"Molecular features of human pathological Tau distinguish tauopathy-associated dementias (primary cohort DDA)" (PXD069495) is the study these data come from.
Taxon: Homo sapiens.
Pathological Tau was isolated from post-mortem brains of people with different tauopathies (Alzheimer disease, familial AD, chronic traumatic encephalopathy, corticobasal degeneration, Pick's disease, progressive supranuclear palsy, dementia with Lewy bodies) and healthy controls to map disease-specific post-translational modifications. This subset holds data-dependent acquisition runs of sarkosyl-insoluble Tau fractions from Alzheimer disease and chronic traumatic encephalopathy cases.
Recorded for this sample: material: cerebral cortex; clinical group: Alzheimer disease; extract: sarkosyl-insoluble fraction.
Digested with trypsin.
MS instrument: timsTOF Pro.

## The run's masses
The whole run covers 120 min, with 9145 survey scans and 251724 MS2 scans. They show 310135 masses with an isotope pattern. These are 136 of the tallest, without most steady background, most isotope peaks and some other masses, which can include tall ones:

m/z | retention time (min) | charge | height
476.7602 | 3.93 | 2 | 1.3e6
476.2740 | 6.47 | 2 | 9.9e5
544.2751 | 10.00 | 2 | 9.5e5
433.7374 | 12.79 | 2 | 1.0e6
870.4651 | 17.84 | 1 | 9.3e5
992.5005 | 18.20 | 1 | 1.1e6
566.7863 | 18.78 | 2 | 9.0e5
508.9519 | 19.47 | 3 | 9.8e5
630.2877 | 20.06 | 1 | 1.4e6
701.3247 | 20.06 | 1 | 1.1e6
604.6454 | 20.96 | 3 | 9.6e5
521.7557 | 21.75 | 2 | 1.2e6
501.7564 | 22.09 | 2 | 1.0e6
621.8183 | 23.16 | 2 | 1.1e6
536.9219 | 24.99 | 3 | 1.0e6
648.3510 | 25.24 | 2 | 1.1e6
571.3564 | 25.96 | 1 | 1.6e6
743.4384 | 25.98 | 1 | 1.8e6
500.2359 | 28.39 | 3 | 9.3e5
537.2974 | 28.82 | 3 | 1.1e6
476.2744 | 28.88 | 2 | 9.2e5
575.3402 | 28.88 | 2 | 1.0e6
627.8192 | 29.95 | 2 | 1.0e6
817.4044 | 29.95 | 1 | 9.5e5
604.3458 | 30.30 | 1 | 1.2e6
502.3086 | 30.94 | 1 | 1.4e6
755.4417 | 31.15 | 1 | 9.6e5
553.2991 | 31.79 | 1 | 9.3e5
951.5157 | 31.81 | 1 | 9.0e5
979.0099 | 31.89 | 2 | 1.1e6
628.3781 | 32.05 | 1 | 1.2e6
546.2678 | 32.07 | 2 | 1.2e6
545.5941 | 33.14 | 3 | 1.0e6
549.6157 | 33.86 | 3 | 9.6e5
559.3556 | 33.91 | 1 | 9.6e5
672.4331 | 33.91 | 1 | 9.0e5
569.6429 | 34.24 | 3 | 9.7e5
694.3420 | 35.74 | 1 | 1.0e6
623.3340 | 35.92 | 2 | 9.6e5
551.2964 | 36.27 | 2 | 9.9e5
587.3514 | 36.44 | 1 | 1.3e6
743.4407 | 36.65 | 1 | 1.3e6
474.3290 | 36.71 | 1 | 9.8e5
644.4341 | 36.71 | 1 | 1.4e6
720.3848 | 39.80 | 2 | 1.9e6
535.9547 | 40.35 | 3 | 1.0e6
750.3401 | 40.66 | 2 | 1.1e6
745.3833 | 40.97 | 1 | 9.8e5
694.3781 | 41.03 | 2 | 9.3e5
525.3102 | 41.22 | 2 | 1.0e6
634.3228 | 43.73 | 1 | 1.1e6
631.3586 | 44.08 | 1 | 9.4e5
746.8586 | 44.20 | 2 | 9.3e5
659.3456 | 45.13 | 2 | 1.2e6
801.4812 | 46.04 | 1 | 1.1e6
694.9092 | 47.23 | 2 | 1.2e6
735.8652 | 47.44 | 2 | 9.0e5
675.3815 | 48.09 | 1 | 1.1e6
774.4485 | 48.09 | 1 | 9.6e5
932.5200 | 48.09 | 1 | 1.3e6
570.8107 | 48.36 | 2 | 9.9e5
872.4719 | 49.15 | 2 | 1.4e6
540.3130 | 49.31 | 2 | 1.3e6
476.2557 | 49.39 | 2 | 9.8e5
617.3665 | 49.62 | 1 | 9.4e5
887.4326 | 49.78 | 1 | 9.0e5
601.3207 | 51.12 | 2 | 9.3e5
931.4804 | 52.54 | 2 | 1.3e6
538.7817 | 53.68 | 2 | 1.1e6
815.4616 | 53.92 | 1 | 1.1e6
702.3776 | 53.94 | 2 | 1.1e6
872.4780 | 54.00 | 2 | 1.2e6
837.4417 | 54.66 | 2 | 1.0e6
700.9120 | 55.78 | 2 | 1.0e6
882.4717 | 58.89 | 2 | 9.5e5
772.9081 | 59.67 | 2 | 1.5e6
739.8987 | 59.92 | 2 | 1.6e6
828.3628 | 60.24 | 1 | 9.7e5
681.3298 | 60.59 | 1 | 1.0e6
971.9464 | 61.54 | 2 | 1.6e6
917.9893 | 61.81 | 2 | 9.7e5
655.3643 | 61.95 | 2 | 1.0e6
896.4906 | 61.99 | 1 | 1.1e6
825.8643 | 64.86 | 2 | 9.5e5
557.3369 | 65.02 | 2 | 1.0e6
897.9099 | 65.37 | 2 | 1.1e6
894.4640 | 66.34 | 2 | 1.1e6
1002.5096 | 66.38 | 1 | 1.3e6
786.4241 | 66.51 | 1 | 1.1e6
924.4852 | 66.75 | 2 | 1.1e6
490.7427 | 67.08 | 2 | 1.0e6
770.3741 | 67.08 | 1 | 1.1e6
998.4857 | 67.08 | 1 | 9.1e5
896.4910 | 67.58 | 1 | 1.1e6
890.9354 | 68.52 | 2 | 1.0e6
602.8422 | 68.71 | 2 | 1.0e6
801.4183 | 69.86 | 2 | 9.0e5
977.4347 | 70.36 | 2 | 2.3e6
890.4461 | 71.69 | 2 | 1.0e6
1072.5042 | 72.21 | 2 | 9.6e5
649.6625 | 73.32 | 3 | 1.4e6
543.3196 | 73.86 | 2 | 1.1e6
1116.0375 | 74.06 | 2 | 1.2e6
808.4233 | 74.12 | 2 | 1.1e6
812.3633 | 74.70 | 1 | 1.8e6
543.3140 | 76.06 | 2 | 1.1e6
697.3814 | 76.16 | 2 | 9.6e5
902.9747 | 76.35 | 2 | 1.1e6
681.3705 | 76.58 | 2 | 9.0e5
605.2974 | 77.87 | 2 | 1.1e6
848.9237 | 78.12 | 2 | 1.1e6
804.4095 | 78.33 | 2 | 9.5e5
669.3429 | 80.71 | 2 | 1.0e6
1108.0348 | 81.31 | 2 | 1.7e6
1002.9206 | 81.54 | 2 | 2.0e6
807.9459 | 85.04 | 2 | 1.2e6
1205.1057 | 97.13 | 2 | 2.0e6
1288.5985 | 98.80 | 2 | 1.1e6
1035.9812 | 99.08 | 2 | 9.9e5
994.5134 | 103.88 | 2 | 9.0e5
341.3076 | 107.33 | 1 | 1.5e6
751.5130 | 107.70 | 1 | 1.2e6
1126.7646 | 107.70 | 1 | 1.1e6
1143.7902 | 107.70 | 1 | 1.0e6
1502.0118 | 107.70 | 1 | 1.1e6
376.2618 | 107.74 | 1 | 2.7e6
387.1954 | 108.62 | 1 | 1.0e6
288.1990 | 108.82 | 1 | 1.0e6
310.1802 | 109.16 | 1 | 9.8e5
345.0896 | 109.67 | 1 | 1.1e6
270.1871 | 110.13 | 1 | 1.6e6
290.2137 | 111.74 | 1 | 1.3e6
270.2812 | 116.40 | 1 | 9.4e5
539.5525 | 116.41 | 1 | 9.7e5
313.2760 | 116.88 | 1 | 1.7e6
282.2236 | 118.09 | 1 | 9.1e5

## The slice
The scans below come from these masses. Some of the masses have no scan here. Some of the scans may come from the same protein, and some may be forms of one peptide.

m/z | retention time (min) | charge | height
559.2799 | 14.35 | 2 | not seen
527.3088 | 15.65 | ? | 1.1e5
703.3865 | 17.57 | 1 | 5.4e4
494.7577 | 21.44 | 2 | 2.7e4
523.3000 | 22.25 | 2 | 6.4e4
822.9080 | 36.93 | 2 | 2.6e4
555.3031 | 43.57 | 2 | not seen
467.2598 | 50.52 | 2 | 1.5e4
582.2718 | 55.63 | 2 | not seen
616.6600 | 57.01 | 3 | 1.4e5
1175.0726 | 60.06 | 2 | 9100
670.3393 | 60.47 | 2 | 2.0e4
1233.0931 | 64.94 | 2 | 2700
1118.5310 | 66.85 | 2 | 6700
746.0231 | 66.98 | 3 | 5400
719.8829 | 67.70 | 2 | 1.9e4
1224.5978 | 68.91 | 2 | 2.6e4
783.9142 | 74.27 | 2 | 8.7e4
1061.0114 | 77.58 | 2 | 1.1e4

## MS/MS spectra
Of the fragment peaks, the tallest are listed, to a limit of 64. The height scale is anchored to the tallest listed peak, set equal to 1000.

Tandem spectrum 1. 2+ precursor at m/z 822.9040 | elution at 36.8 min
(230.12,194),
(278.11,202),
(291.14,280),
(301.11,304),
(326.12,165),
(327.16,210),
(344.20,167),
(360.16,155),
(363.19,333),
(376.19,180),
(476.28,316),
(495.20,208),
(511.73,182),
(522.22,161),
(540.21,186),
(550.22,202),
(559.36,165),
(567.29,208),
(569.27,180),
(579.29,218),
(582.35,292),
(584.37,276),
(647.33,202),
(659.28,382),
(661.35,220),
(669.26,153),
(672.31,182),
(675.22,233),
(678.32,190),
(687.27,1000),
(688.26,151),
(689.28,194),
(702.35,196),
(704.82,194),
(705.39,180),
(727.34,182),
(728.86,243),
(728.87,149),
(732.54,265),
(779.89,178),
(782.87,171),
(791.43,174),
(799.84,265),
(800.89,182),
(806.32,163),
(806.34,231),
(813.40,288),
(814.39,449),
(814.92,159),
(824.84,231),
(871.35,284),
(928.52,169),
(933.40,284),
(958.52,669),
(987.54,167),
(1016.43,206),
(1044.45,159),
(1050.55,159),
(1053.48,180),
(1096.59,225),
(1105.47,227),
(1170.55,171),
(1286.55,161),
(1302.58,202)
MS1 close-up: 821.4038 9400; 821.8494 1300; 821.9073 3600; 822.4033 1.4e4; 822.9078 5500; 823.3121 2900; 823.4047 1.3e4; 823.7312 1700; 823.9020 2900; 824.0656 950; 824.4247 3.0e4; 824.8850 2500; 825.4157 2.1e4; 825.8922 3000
Interpretation: STTMEHPSLGQLSEK - very high
Peak labels: y3 (363.19); y4 (476.28); y6 (661.35); y9 (958.52); y13 2+ (728.86); b5 (550.22); b6 (687.27); b8 (871.35); b6-H2O (669.26); a5 (522.22); a6 (659.28); precursor-NH3 2+ (814.39); int(MEHP) (495.20)

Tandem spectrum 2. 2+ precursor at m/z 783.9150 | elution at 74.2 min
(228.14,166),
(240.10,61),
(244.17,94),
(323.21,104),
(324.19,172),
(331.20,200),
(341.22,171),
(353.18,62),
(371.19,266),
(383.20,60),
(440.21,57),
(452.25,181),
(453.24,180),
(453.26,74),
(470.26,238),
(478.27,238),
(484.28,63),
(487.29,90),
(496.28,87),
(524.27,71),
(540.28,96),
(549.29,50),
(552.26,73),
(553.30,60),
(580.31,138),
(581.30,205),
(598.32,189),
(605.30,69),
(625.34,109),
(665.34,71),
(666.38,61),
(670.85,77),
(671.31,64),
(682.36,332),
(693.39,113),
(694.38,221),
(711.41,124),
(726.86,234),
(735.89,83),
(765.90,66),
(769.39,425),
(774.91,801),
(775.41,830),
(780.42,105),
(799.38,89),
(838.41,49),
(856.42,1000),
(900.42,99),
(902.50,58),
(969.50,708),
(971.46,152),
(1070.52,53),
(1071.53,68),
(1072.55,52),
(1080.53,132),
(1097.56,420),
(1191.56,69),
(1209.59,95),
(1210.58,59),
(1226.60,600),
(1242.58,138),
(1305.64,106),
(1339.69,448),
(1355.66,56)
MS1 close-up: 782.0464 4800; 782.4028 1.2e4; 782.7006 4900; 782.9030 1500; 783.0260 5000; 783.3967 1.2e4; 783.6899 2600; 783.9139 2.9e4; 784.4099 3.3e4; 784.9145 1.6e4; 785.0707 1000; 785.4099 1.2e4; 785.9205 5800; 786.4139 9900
Interpretation: QVIEQLSSGFFSPK - very high
Peak labels: y2 (244.17); y3 (331.20); y4 (478.27); y5 (625.34); y6 (682.36); y7 (769.39); y8 (856.42); y9 (969.50); y10 (1097.56); y10 2+ (549.29); y11 (1226.60); y12 (1339.69); b2 (228.14); b3 (341.22); b4 (470.26); b5 (598.32); b6 (711.41); y8-H2O (838.41); y10-NH3 (1080.53); y10-H2O 2+ (540.28); y11-NH3 (1209.59); y11-NH3 2+ (605.30); b3-H2O (323.21); b3-NH3 (324.19); b4-H2O (452.25); b4-NH3 (453.24); b5-H2O (580.31); b5-NH3 (581.30); b6-H2O (693.39); b6-NH3 (694.38); b7-H2O (780.42); b12-H2O (1305.64); precursor-H2O 2+ (774.91); int(IEQ-H2O) (353.18); int(IEQ) (371.19); int(IEQL) (484.28); precursor-H2O 2+ 13C (775.41)
Probable second peptide in the scan: LPIGDVATQYFADR/2 at m/z 783.41, with b5 (496.28); b7 (666.38); y5 (671.31); y6 (799.38); y7 (900.42); y8 (971.46); y9 (1070.52); y11 (1242.58); y12 (1355.66)

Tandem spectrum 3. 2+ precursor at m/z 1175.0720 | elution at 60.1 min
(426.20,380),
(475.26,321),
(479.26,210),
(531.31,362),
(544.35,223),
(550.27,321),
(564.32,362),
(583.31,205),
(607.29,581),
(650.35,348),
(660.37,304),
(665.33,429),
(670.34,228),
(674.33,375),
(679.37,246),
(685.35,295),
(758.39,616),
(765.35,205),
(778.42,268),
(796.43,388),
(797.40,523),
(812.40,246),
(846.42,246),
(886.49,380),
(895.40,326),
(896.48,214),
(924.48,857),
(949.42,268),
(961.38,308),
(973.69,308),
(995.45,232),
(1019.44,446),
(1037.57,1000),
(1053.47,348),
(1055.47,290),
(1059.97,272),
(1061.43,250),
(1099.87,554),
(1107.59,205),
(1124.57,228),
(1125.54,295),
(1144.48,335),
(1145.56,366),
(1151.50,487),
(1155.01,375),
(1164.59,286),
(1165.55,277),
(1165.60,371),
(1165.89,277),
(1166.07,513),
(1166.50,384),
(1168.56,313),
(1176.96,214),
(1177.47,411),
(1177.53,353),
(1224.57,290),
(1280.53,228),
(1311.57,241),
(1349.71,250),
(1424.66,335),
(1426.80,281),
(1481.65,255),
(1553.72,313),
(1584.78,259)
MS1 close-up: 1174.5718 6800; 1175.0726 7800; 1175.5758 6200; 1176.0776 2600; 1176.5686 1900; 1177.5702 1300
Interpretation: IPAADLSEQISTAGTEASGTGNMK - moderate
Peak labels: y5 (550.27); y6 (607.29); y8 (765.35); y10 (995.45); y13 (1224.57); y14 (1311.57); y15 (1424.66); b8 (797.40); b16 (1584.78); b7-H2O (650.35); b11-H2O (1107.59); precursor-H2O 2+ (1166.07)

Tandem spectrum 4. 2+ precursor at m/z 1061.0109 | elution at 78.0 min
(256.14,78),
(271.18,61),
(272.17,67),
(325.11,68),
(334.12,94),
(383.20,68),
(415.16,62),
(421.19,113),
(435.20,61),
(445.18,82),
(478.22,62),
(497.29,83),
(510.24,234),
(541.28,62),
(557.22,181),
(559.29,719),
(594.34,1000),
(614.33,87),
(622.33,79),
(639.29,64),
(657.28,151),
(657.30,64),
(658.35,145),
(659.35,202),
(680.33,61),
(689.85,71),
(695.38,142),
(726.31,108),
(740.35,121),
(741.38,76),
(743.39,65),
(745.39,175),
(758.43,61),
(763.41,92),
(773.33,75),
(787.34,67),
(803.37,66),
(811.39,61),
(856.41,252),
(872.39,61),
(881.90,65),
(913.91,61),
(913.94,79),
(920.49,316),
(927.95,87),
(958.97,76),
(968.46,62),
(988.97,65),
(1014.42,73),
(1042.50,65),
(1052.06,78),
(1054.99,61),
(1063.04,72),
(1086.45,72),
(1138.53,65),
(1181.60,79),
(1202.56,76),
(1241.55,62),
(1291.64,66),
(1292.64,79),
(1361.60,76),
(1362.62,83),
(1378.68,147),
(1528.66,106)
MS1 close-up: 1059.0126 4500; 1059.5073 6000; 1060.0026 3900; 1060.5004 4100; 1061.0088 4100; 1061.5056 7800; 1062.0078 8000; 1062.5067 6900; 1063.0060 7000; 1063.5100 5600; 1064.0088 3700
Interpretation: LGQSLDC(pam)NAEVYVVPWEK - low
Peak labels: y4 (559.29); y5 (658.35); y7 (920.49); b6 (614.33); y4-H2O (541.28); y13-NH3 2+ (803.37); a3 (271.18)

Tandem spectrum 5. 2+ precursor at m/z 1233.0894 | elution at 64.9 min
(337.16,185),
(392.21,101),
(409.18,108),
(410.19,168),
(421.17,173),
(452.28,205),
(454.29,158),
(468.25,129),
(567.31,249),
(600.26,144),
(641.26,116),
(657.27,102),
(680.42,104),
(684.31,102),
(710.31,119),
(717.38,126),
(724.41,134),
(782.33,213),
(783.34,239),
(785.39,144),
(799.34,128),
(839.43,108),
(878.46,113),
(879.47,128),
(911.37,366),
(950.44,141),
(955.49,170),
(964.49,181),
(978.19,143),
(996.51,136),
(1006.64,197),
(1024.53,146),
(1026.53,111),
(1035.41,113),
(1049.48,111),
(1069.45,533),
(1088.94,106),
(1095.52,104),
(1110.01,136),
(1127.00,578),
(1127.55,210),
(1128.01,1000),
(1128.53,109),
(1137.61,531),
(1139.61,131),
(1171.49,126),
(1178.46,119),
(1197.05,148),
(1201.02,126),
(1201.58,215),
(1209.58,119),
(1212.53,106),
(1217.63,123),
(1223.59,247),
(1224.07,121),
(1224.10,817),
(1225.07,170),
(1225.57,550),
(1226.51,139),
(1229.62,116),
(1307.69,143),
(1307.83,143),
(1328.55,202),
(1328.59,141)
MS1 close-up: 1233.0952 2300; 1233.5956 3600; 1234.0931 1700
Interpretation: VIPAADLSEQISTAGTEASGTGN(deam)M(ox)K - moderate
Peak labels: y3 (409.18); y8 (782.33); y9 (911.37); y11 (1069.45); y14 (1328.55); y23 2+ (1127.00); b5 (452.28); b6 (567.31); b10 (1024.53); b11 (1137.61); b9-H2O (878.46); b13-H2O (1307.69); precursor-H2O 2+ (1224.07)

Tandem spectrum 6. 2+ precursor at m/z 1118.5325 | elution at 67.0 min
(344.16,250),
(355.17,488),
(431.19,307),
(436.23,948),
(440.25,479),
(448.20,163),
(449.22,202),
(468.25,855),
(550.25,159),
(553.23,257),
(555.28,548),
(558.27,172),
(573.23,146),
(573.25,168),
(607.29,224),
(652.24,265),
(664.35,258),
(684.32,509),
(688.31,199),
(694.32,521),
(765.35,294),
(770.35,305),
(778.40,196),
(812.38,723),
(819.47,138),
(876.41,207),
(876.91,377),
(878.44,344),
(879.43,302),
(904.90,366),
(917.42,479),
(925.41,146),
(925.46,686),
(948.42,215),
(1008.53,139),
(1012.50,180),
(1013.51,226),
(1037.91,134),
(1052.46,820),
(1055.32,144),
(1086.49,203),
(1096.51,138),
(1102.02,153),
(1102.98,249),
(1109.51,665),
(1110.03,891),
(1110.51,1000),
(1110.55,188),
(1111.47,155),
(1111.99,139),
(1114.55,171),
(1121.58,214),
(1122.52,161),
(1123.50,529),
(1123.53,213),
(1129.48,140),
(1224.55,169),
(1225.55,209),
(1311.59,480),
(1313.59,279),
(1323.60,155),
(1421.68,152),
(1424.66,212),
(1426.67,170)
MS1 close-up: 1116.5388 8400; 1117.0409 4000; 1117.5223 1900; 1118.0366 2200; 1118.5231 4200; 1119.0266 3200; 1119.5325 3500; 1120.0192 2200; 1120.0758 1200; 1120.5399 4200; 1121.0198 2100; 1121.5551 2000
Interpretation: PAADLSEQISTAGTEASGTGNMK - very high
Peak labels: y4 (449.22); y6 (607.29); y7 (694.32); y8 (765.35); y11 (1052.46); y12 (1123.50); y13 (1224.55); y14 (1311.59); y15 (1424.66); b4 (355.17); b5 (468.25); b6 (555.28); b7 (684.32); b8 (812.38); b9 (925.46); b10 (1012.50); b11-NH3 (1096.51); a5 (440.25); precursor-H2O 2+ (1109.51); y13 13C (1225.55)

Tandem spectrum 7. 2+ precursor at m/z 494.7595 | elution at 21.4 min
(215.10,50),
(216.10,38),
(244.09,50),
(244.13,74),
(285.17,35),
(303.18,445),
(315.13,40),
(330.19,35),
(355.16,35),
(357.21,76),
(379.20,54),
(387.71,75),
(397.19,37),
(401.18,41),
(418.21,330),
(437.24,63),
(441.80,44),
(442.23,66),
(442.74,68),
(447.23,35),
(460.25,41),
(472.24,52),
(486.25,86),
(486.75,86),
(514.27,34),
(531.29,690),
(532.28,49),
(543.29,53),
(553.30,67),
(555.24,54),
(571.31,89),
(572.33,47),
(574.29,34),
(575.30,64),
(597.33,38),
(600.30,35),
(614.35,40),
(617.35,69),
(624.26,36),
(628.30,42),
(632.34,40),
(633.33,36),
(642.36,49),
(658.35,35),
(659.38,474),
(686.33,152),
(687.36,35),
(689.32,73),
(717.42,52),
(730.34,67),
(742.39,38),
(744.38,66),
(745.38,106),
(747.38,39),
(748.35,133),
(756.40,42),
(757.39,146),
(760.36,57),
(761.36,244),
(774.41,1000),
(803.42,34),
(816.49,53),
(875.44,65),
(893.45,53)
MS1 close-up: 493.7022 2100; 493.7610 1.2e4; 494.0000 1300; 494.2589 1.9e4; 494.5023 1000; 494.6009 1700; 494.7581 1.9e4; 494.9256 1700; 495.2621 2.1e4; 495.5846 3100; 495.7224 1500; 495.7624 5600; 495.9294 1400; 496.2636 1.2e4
Interpretation: DVDKLDQR - very high
Peak labels: y2 (303.18); y3 (418.21); y4 (531.29); y5 (659.38); y5 2+ (330.19); y6 (774.41); y6 2+ (387.71); y7 2+ (437.24); b2 (215.10); b5 (571.31); b6 (686.33); y2-H2O (285.17); y3-NH3 (401.18); y4-NH3 (514.27); y5-NH3 (642.36); y6-H2O (756.40); y6-NH3 (757.39); y6-NH3 2+ (379.20); b5-H2O (553.30); a6 (658.35); precursor-NH3 2+ (486.25); int(DQ) (244.09); int(DK) (244.13); int(DKL) (357.21); int(DKLD) (472.24)

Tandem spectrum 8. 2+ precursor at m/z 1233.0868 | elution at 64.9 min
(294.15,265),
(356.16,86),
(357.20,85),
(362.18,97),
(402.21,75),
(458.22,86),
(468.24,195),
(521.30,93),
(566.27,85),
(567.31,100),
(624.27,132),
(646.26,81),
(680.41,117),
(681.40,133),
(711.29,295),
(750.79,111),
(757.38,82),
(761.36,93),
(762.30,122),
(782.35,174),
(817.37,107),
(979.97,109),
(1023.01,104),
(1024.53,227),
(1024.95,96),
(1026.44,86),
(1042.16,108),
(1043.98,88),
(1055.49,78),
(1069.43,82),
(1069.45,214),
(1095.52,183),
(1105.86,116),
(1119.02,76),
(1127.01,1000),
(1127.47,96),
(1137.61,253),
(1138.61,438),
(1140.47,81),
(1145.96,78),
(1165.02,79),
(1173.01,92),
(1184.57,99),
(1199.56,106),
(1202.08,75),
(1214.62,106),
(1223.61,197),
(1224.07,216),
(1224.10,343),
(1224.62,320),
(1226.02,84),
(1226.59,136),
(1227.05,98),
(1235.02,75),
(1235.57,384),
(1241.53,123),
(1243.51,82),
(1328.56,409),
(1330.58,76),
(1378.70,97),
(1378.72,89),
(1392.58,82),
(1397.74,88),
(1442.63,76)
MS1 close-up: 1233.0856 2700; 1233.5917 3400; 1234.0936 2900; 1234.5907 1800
Interpretation: VIPAADLSEQISTAGTEASGTGN(deam)M(ox)K - high
Peak labels: y2 (294.15); y6 (624.27); y7 (711.29); y8 (782.35); y11 (1069.45); y12 (1140.47); y13 (1241.53); y14 (1328.56); y23 2+ (1127.01); b6 (567.31); b10 (1024.53); b11 (1137.61); b14-H2O (1378.72); precursor-H2O 2+ (1224.07); int(LSEQ) (458.22); int(PAADL) (468.24)

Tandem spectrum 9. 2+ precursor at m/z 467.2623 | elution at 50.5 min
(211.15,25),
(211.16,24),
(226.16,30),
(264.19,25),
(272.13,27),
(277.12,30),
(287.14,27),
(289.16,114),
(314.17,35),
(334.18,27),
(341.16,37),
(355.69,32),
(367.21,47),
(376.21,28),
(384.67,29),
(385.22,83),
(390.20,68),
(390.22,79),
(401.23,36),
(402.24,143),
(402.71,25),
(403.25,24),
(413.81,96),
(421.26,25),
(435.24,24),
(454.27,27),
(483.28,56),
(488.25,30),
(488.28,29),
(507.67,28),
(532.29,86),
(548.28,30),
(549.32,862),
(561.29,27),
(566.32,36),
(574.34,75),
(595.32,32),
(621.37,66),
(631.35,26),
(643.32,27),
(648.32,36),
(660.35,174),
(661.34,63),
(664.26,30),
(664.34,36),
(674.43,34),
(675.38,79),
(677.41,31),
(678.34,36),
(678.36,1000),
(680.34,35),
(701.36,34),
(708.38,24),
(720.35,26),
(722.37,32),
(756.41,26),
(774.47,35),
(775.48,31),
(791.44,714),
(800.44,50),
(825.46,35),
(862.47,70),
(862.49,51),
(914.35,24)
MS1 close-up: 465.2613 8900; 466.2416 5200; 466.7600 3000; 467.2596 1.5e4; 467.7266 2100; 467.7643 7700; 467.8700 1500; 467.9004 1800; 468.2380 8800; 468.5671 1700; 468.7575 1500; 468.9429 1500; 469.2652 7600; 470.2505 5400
Interpretation: AALEFLNR - very high
Peak labels: y2 (289.16); y3 (402.24); y4 (549.32); y5 (678.36); y6 (791.44); y3-NH3 (385.22); y5-H2O (660.35); y5-NH3 (661.34); int(ALE) (314.17)

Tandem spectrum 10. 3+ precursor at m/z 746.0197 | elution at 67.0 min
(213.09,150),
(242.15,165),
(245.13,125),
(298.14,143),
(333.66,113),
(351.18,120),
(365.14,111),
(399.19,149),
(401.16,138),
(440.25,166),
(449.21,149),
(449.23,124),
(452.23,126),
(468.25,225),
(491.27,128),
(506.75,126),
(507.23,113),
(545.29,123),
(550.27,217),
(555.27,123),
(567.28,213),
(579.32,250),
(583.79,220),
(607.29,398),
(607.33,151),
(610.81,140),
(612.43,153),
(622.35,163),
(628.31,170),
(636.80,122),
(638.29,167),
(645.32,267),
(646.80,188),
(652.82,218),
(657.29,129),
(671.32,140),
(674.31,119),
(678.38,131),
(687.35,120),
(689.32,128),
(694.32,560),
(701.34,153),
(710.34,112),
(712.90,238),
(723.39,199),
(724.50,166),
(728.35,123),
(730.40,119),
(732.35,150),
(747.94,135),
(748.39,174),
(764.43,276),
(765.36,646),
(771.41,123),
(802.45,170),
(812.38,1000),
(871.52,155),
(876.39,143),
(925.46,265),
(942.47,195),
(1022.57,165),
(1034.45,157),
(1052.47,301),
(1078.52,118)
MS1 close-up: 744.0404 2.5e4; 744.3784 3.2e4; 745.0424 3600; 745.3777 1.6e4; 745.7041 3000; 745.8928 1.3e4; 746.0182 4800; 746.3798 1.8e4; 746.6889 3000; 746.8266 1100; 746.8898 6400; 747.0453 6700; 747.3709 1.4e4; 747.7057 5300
Same neutral mass as scan 6, at another charge and at about the same time. Shared peaks include that scan's b6, b8, b9, y4, y6, y7, y8 and y11.
Interpretation: PAADLSEQISTAGTEASGTGNMK - high
Peak labels: y4 (449.21); y5 (550.27); y6 (607.29); y7 (694.32); y8 (765.36); y11 (1052.47); b5 (468.25); b6 (555.27); b8 (812.38); b9 (925.46); y9-H2O (876.39); y11-H2O (1034.45); a5 (440.25)

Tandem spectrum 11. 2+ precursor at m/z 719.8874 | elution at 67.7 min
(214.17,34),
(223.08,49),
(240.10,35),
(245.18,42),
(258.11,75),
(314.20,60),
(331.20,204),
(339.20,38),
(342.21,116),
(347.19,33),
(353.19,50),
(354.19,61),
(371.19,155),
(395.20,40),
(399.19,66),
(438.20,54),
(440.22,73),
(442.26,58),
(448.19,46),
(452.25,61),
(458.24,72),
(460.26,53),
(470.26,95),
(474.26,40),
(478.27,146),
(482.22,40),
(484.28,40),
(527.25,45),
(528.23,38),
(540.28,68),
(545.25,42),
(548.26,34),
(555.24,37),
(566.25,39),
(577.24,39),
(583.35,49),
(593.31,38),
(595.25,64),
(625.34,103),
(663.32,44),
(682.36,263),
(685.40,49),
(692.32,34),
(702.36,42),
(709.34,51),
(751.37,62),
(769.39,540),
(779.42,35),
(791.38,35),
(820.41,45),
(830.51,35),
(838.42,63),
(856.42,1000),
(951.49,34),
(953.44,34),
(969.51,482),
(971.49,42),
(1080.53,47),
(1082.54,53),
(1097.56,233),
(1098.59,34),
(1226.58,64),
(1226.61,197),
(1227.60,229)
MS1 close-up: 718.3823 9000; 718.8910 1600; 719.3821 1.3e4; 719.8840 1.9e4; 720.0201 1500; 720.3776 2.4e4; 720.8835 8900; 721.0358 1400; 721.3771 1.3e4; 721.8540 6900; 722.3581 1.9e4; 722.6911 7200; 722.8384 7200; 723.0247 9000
Relative to scan 2, this peptide measures about 128.06 Da lighter. Shared peaks include scan 2's y4, y5, y6, y7, y8, y9, y10 and y11. Shifted by that mass: scan 2's b4 to 342.21 (b3 here), b5 to 470.26 (b4 here), b6 to 583.35 (b5 here).
Interpretation: VIEQLSSGFFSPK - very high
Peak labels: y3 (331.20); y4 (478.27); y5 (625.34); y6 (682.36); y7 (769.39); y8 (856.42); y9 (969.51); y10 (1097.56); y11 (1226.61); b3 (342.21); b4 (470.26); b5 (583.35); y4-H2O (460.26); y7-H2O (751.37); y8-H2O (838.42); y9-H2O (951.49); y10-NH3 (1080.53); y10-H2O 2+ (540.28); b4-H2O (452.25); a3 (314.20); a4 (442.26); int(IEQ) (371.19)

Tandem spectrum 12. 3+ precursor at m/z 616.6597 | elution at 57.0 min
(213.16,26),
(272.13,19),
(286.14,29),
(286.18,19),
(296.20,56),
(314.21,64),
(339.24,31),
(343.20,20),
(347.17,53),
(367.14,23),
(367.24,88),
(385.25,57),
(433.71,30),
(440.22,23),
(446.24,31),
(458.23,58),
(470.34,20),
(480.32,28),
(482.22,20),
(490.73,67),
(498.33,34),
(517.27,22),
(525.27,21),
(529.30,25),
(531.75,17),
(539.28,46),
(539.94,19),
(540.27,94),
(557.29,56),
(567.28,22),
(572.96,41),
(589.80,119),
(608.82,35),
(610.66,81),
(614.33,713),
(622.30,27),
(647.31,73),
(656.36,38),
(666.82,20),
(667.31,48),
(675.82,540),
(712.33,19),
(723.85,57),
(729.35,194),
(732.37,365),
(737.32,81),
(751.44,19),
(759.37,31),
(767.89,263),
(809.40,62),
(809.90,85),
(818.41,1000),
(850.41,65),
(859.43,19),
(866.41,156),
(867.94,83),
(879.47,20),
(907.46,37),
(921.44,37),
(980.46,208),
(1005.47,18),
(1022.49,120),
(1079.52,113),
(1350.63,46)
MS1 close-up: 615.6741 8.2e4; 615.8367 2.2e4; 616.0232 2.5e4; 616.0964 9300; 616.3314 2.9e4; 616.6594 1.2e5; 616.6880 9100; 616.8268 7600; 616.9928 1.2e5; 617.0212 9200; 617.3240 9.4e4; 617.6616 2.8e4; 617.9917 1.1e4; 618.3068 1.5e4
Interpretation: LVTAIGDVVNHDPAVGDR - very high
Peak labels: y3 (347.17); y4 (446.24); y5 (517.27); y6 (614.33); y7 (729.35); y8 (866.41); y8 2+ (433.71); y9 (980.46); y9 2+ (490.73); y10 (1079.52); y10 2+ (540.27); y11 2+ (589.80); y12 2+ (647.31); y13 (1350.63); y13 2+ (675.82); y14 2+ (732.37); y15 2+ (767.89); y16 2+ (818.41); y17 2+ (867.94); b2 (213.16); b3 (314.21); b4 (385.25); b5 (498.33); y7-NH3 (712.33); y9-NH3 2+ (482.22); y10-NH3 2+ (531.75); y13-H2O 2+ (666.82); y13-NH3 2+ (667.31); y14-NH3 2+ (723.85); y15-NH3 2+ (759.37); y16-H2O 2+ (809.40); y16-NH3 2+ (809.90); y17-NH3 2+ (859.43); b3-H2O (296.20); b4-H2O (367.24); b5-H2O (480.32); b8-H2O (751.44); b12-H2O 2+ (608.82); a5 (470.34); precursor-H2O 3+ (610.66); int(GDV) (272.13); int(IGD) (286.14); int(TAI) (286.18); int(TAIG) (343.20); int(NHD) (367.14); int(PAVGD) (440.22)

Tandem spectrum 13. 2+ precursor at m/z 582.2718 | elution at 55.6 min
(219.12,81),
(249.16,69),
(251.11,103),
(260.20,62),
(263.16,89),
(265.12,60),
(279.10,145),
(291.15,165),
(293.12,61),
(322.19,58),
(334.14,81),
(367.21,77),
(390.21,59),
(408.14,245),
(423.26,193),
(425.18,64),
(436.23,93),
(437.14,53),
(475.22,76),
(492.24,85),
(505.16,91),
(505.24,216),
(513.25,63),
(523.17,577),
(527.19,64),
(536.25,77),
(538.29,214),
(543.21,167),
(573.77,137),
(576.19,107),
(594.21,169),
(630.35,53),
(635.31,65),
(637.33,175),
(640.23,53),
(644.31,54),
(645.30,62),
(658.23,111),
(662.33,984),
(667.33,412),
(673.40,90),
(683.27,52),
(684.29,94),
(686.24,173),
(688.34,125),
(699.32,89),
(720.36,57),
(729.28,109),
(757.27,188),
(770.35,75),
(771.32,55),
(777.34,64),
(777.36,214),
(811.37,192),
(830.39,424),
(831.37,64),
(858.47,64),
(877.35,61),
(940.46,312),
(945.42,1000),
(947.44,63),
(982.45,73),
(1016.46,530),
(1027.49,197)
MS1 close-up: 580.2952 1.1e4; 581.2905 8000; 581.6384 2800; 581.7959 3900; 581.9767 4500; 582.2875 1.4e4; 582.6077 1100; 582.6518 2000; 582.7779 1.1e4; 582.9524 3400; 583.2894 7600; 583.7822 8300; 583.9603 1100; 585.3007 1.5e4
Interpretation: FADYEDYIK - very high
Peak labels: y2 (260.20); y3 (423.26); y4 (538.29); y5 (667.33); y6 (830.39); y7 (945.42); y8 (1016.46); b2 (219.12); b3 (334.14); int(DYE) (408.14); int(DYED) (523.17)

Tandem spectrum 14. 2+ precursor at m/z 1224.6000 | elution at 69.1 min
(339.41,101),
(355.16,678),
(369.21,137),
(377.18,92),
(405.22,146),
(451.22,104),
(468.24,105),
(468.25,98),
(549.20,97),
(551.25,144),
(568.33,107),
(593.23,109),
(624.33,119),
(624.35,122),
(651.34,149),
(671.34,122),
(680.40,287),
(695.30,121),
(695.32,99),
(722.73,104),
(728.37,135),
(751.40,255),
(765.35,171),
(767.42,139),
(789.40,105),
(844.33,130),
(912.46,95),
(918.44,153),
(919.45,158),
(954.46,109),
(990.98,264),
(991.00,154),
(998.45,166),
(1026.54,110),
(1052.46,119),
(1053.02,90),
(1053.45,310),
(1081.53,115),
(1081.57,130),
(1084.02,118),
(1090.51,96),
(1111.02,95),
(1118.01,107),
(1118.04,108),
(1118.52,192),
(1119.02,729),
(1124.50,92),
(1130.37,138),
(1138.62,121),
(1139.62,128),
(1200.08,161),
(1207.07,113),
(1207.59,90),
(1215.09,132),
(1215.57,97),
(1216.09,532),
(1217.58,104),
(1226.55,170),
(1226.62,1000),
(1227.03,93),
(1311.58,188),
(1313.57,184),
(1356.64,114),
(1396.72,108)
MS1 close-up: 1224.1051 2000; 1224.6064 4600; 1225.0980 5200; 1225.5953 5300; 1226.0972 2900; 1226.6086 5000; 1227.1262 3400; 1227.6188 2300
Against scan 6, this peptide measures about 212.13 Da heavier. The peaks in common include scan 6's y8, y11 and y14. Shifted by that mass: scan 6's b6 to 767.42 (b8 here).
Interpretation: VIPAADLSEQISTAGTEASGTGNMK - high
Peak labels: y8 (765.35); y11 (1052.46); y14 (1311.58); y23 2+ (1118.52); b7 (680.40); b8 (767.42); b14 (1396.72); b12-NH3 (1207.59); precursor-H2O 2+ (1215.57); precursor-NH3 2+ (1216.09)

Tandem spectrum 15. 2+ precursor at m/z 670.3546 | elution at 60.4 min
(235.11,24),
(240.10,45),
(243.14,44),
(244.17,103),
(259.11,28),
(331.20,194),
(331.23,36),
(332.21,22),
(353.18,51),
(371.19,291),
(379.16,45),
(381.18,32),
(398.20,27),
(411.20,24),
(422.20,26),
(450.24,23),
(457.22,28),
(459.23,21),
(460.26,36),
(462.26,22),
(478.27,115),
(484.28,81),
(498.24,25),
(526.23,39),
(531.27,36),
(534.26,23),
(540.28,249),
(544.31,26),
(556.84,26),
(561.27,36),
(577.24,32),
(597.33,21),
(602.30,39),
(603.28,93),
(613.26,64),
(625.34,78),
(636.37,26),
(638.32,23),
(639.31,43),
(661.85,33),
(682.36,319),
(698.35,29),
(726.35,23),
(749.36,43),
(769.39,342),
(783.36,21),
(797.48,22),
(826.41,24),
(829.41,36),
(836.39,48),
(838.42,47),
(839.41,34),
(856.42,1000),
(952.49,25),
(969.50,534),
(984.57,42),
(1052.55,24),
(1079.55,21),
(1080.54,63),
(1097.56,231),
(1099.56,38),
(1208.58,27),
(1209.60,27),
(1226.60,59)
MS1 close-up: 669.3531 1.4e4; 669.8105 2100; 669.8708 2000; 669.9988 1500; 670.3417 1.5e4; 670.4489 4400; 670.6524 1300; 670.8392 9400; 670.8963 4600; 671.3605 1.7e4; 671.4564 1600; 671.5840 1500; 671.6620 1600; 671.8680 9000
Compared with scan 11, the neutral mass is about 99.07 Da lighter. The peaks in common include that scan's y4, y5, y6, y7, y8, y9, y10 and y11. Moved by the same mass: scan 11's b3 to 243.14 (b2 here), b4 to 371.19 (b3 here), b5 to 484.28 (b4 here).
Interpretation: IEQLSSGFFSPK - very high
Peak labels: y2 (244.17); y3 (331.20); y4 (478.27); y5 (625.34); y6 (682.36); y7 (769.39); y8 (856.42); y9 (969.50); y10 (1097.56); y11 (1226.60); b2 (243.14); b3 (371.19); b4 (484.28); y4-H2O (460.26); y8-H2O (838.42); y9-NH3 (952.49); y10-H2O (1079.55); y10-NH3 (1080.54); y10-H2O 2+ (540.28); y11-H2O (1208.58); b3-H2O (353.18); b7-NH3 (698.35); int(SSGF) (379.16)

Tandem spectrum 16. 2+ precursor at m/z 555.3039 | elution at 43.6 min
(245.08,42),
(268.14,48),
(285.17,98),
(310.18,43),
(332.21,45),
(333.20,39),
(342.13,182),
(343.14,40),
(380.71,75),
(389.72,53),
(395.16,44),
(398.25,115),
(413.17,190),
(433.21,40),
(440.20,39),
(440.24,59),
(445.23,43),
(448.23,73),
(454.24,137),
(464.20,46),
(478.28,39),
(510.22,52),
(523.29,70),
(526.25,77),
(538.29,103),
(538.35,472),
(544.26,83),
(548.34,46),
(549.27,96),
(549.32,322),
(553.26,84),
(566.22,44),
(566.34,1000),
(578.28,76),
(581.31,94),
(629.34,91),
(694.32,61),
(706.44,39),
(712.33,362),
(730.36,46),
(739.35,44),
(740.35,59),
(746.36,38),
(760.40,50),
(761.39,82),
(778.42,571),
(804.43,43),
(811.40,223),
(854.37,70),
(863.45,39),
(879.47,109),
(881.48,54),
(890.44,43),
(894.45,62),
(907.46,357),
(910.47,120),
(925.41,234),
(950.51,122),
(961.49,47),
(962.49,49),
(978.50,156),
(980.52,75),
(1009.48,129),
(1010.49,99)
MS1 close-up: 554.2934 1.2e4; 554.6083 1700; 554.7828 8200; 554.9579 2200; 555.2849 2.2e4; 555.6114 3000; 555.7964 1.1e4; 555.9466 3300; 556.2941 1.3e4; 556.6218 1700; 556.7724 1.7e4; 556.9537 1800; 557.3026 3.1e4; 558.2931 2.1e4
Interpretation: QRLPAPDEAI - very high
Peak labels: y5 (544.26); b2 (285.17); b3 (398.25); b5 (566.34); b7 (778.42); b7 2+ (389.72); b8 (907.46); b8 2+ (454.24); b9 (978.50); y5-H2O (526.25); b2-NH3 (268.14); b4-NH3 (478.28); b5-H2O (548.34); b5-NH3 (549.32); b7-H2O (760.40); b7-NH3 (761.39); b7-H2O 2+ (380.71); b8-NH3 (890.44); b8-H2O 2+ (445.23); a5 (538.35); a8 (879.47); a9 (950.51); int(PDE) (342.13); int(APDE) (413.17); int(PAPDE) (510.22)

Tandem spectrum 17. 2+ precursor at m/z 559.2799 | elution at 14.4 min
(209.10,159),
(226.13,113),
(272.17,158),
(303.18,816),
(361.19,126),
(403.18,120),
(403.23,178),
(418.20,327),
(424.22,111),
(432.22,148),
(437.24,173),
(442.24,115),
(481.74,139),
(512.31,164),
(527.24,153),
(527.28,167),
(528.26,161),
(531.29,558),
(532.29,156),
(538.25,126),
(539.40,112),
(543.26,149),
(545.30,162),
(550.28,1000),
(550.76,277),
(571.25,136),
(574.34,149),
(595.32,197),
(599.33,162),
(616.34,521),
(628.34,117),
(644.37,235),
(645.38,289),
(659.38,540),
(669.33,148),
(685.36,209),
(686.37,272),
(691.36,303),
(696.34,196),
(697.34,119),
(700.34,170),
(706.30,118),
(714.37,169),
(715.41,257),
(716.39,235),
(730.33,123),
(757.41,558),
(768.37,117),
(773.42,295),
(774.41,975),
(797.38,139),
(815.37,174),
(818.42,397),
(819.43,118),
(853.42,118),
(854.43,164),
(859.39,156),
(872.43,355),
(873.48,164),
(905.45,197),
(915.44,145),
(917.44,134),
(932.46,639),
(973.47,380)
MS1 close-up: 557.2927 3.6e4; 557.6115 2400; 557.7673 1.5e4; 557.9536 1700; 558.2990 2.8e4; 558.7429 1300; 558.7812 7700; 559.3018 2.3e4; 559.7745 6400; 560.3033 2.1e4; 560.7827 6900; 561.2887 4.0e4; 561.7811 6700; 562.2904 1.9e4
Compared with scan 7, the neutral mass is about 129.04 Da heavier. The peaks in common include scan 7's y2, y3, y4, y5, y6 and y7 2+. Shifted by that mass: scan 7's b5 to 700.34 (b6 here), b6 to 815.37 (b7 here).
Interpretation: EDVDKLDQR - very high
Peak labels: y2 (303.18); y3 (418.20); y4 (531.29); y5 (659.38); y6 (774.41); y7 (873.48); y7 2+ (437.24); b6 (700.34); b7 (815.37); b7-H2O (797.38); precursor-NH3 2+ (550.76)

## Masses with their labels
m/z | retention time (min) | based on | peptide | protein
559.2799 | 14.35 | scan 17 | EDVDKLDQR | PYGM
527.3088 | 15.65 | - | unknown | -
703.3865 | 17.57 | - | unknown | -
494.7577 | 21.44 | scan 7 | DVDKLDQR | PYGM
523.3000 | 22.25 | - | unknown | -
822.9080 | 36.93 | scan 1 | STTMEHPSLGQLSEK | ITGB8
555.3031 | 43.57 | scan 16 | QRLPAPDEAI | PYGM
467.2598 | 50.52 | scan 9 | AALEFLNR | STIP1
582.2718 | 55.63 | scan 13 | FADYEDYIK | PYGM
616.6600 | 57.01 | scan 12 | LVTAIGDVVNHDPAVGDR | PYGM
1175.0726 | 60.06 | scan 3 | IPAADLSEQISTAGTEASGTGNMK (uncertain) | PYGM, if the peptide is right
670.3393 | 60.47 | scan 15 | IEQLSSGFFSPK | PYGM
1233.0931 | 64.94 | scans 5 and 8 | VIPAADLSEQISTAGTEASGTGN(deam)M(ox)K | PYGM
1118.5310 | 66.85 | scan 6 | PAADLSEQISTAGTEASGTGNMK | PYGM
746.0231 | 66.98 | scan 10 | PAADLSEQISTAGTEASGTGNMK | PYGM
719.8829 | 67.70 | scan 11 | VIEQLSSGFFSPK | PYGM
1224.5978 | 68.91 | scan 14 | VIPAADLSEQISTAGTEASGTGNMK | PYGM
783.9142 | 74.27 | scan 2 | QVIEQLSSGFFSPK | PYGM
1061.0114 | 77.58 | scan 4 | LGQSLDC(pam)NAEVYVVPWEK (uncertain) | KNG1, if the peptide is right

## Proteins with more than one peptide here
- Scans 2, 6, 7, 8, 10, 11, 12, 13, 14, 15, 16 and 17: 10 peptides of Glycogen phosphorylase, muscle form (PYGM, P11217). These scans cover residues 623-640, 657-681, 717-725, 741-754, 775-783 and 833-842 of its 842 residues. Scans 3 and 5 may belong here too.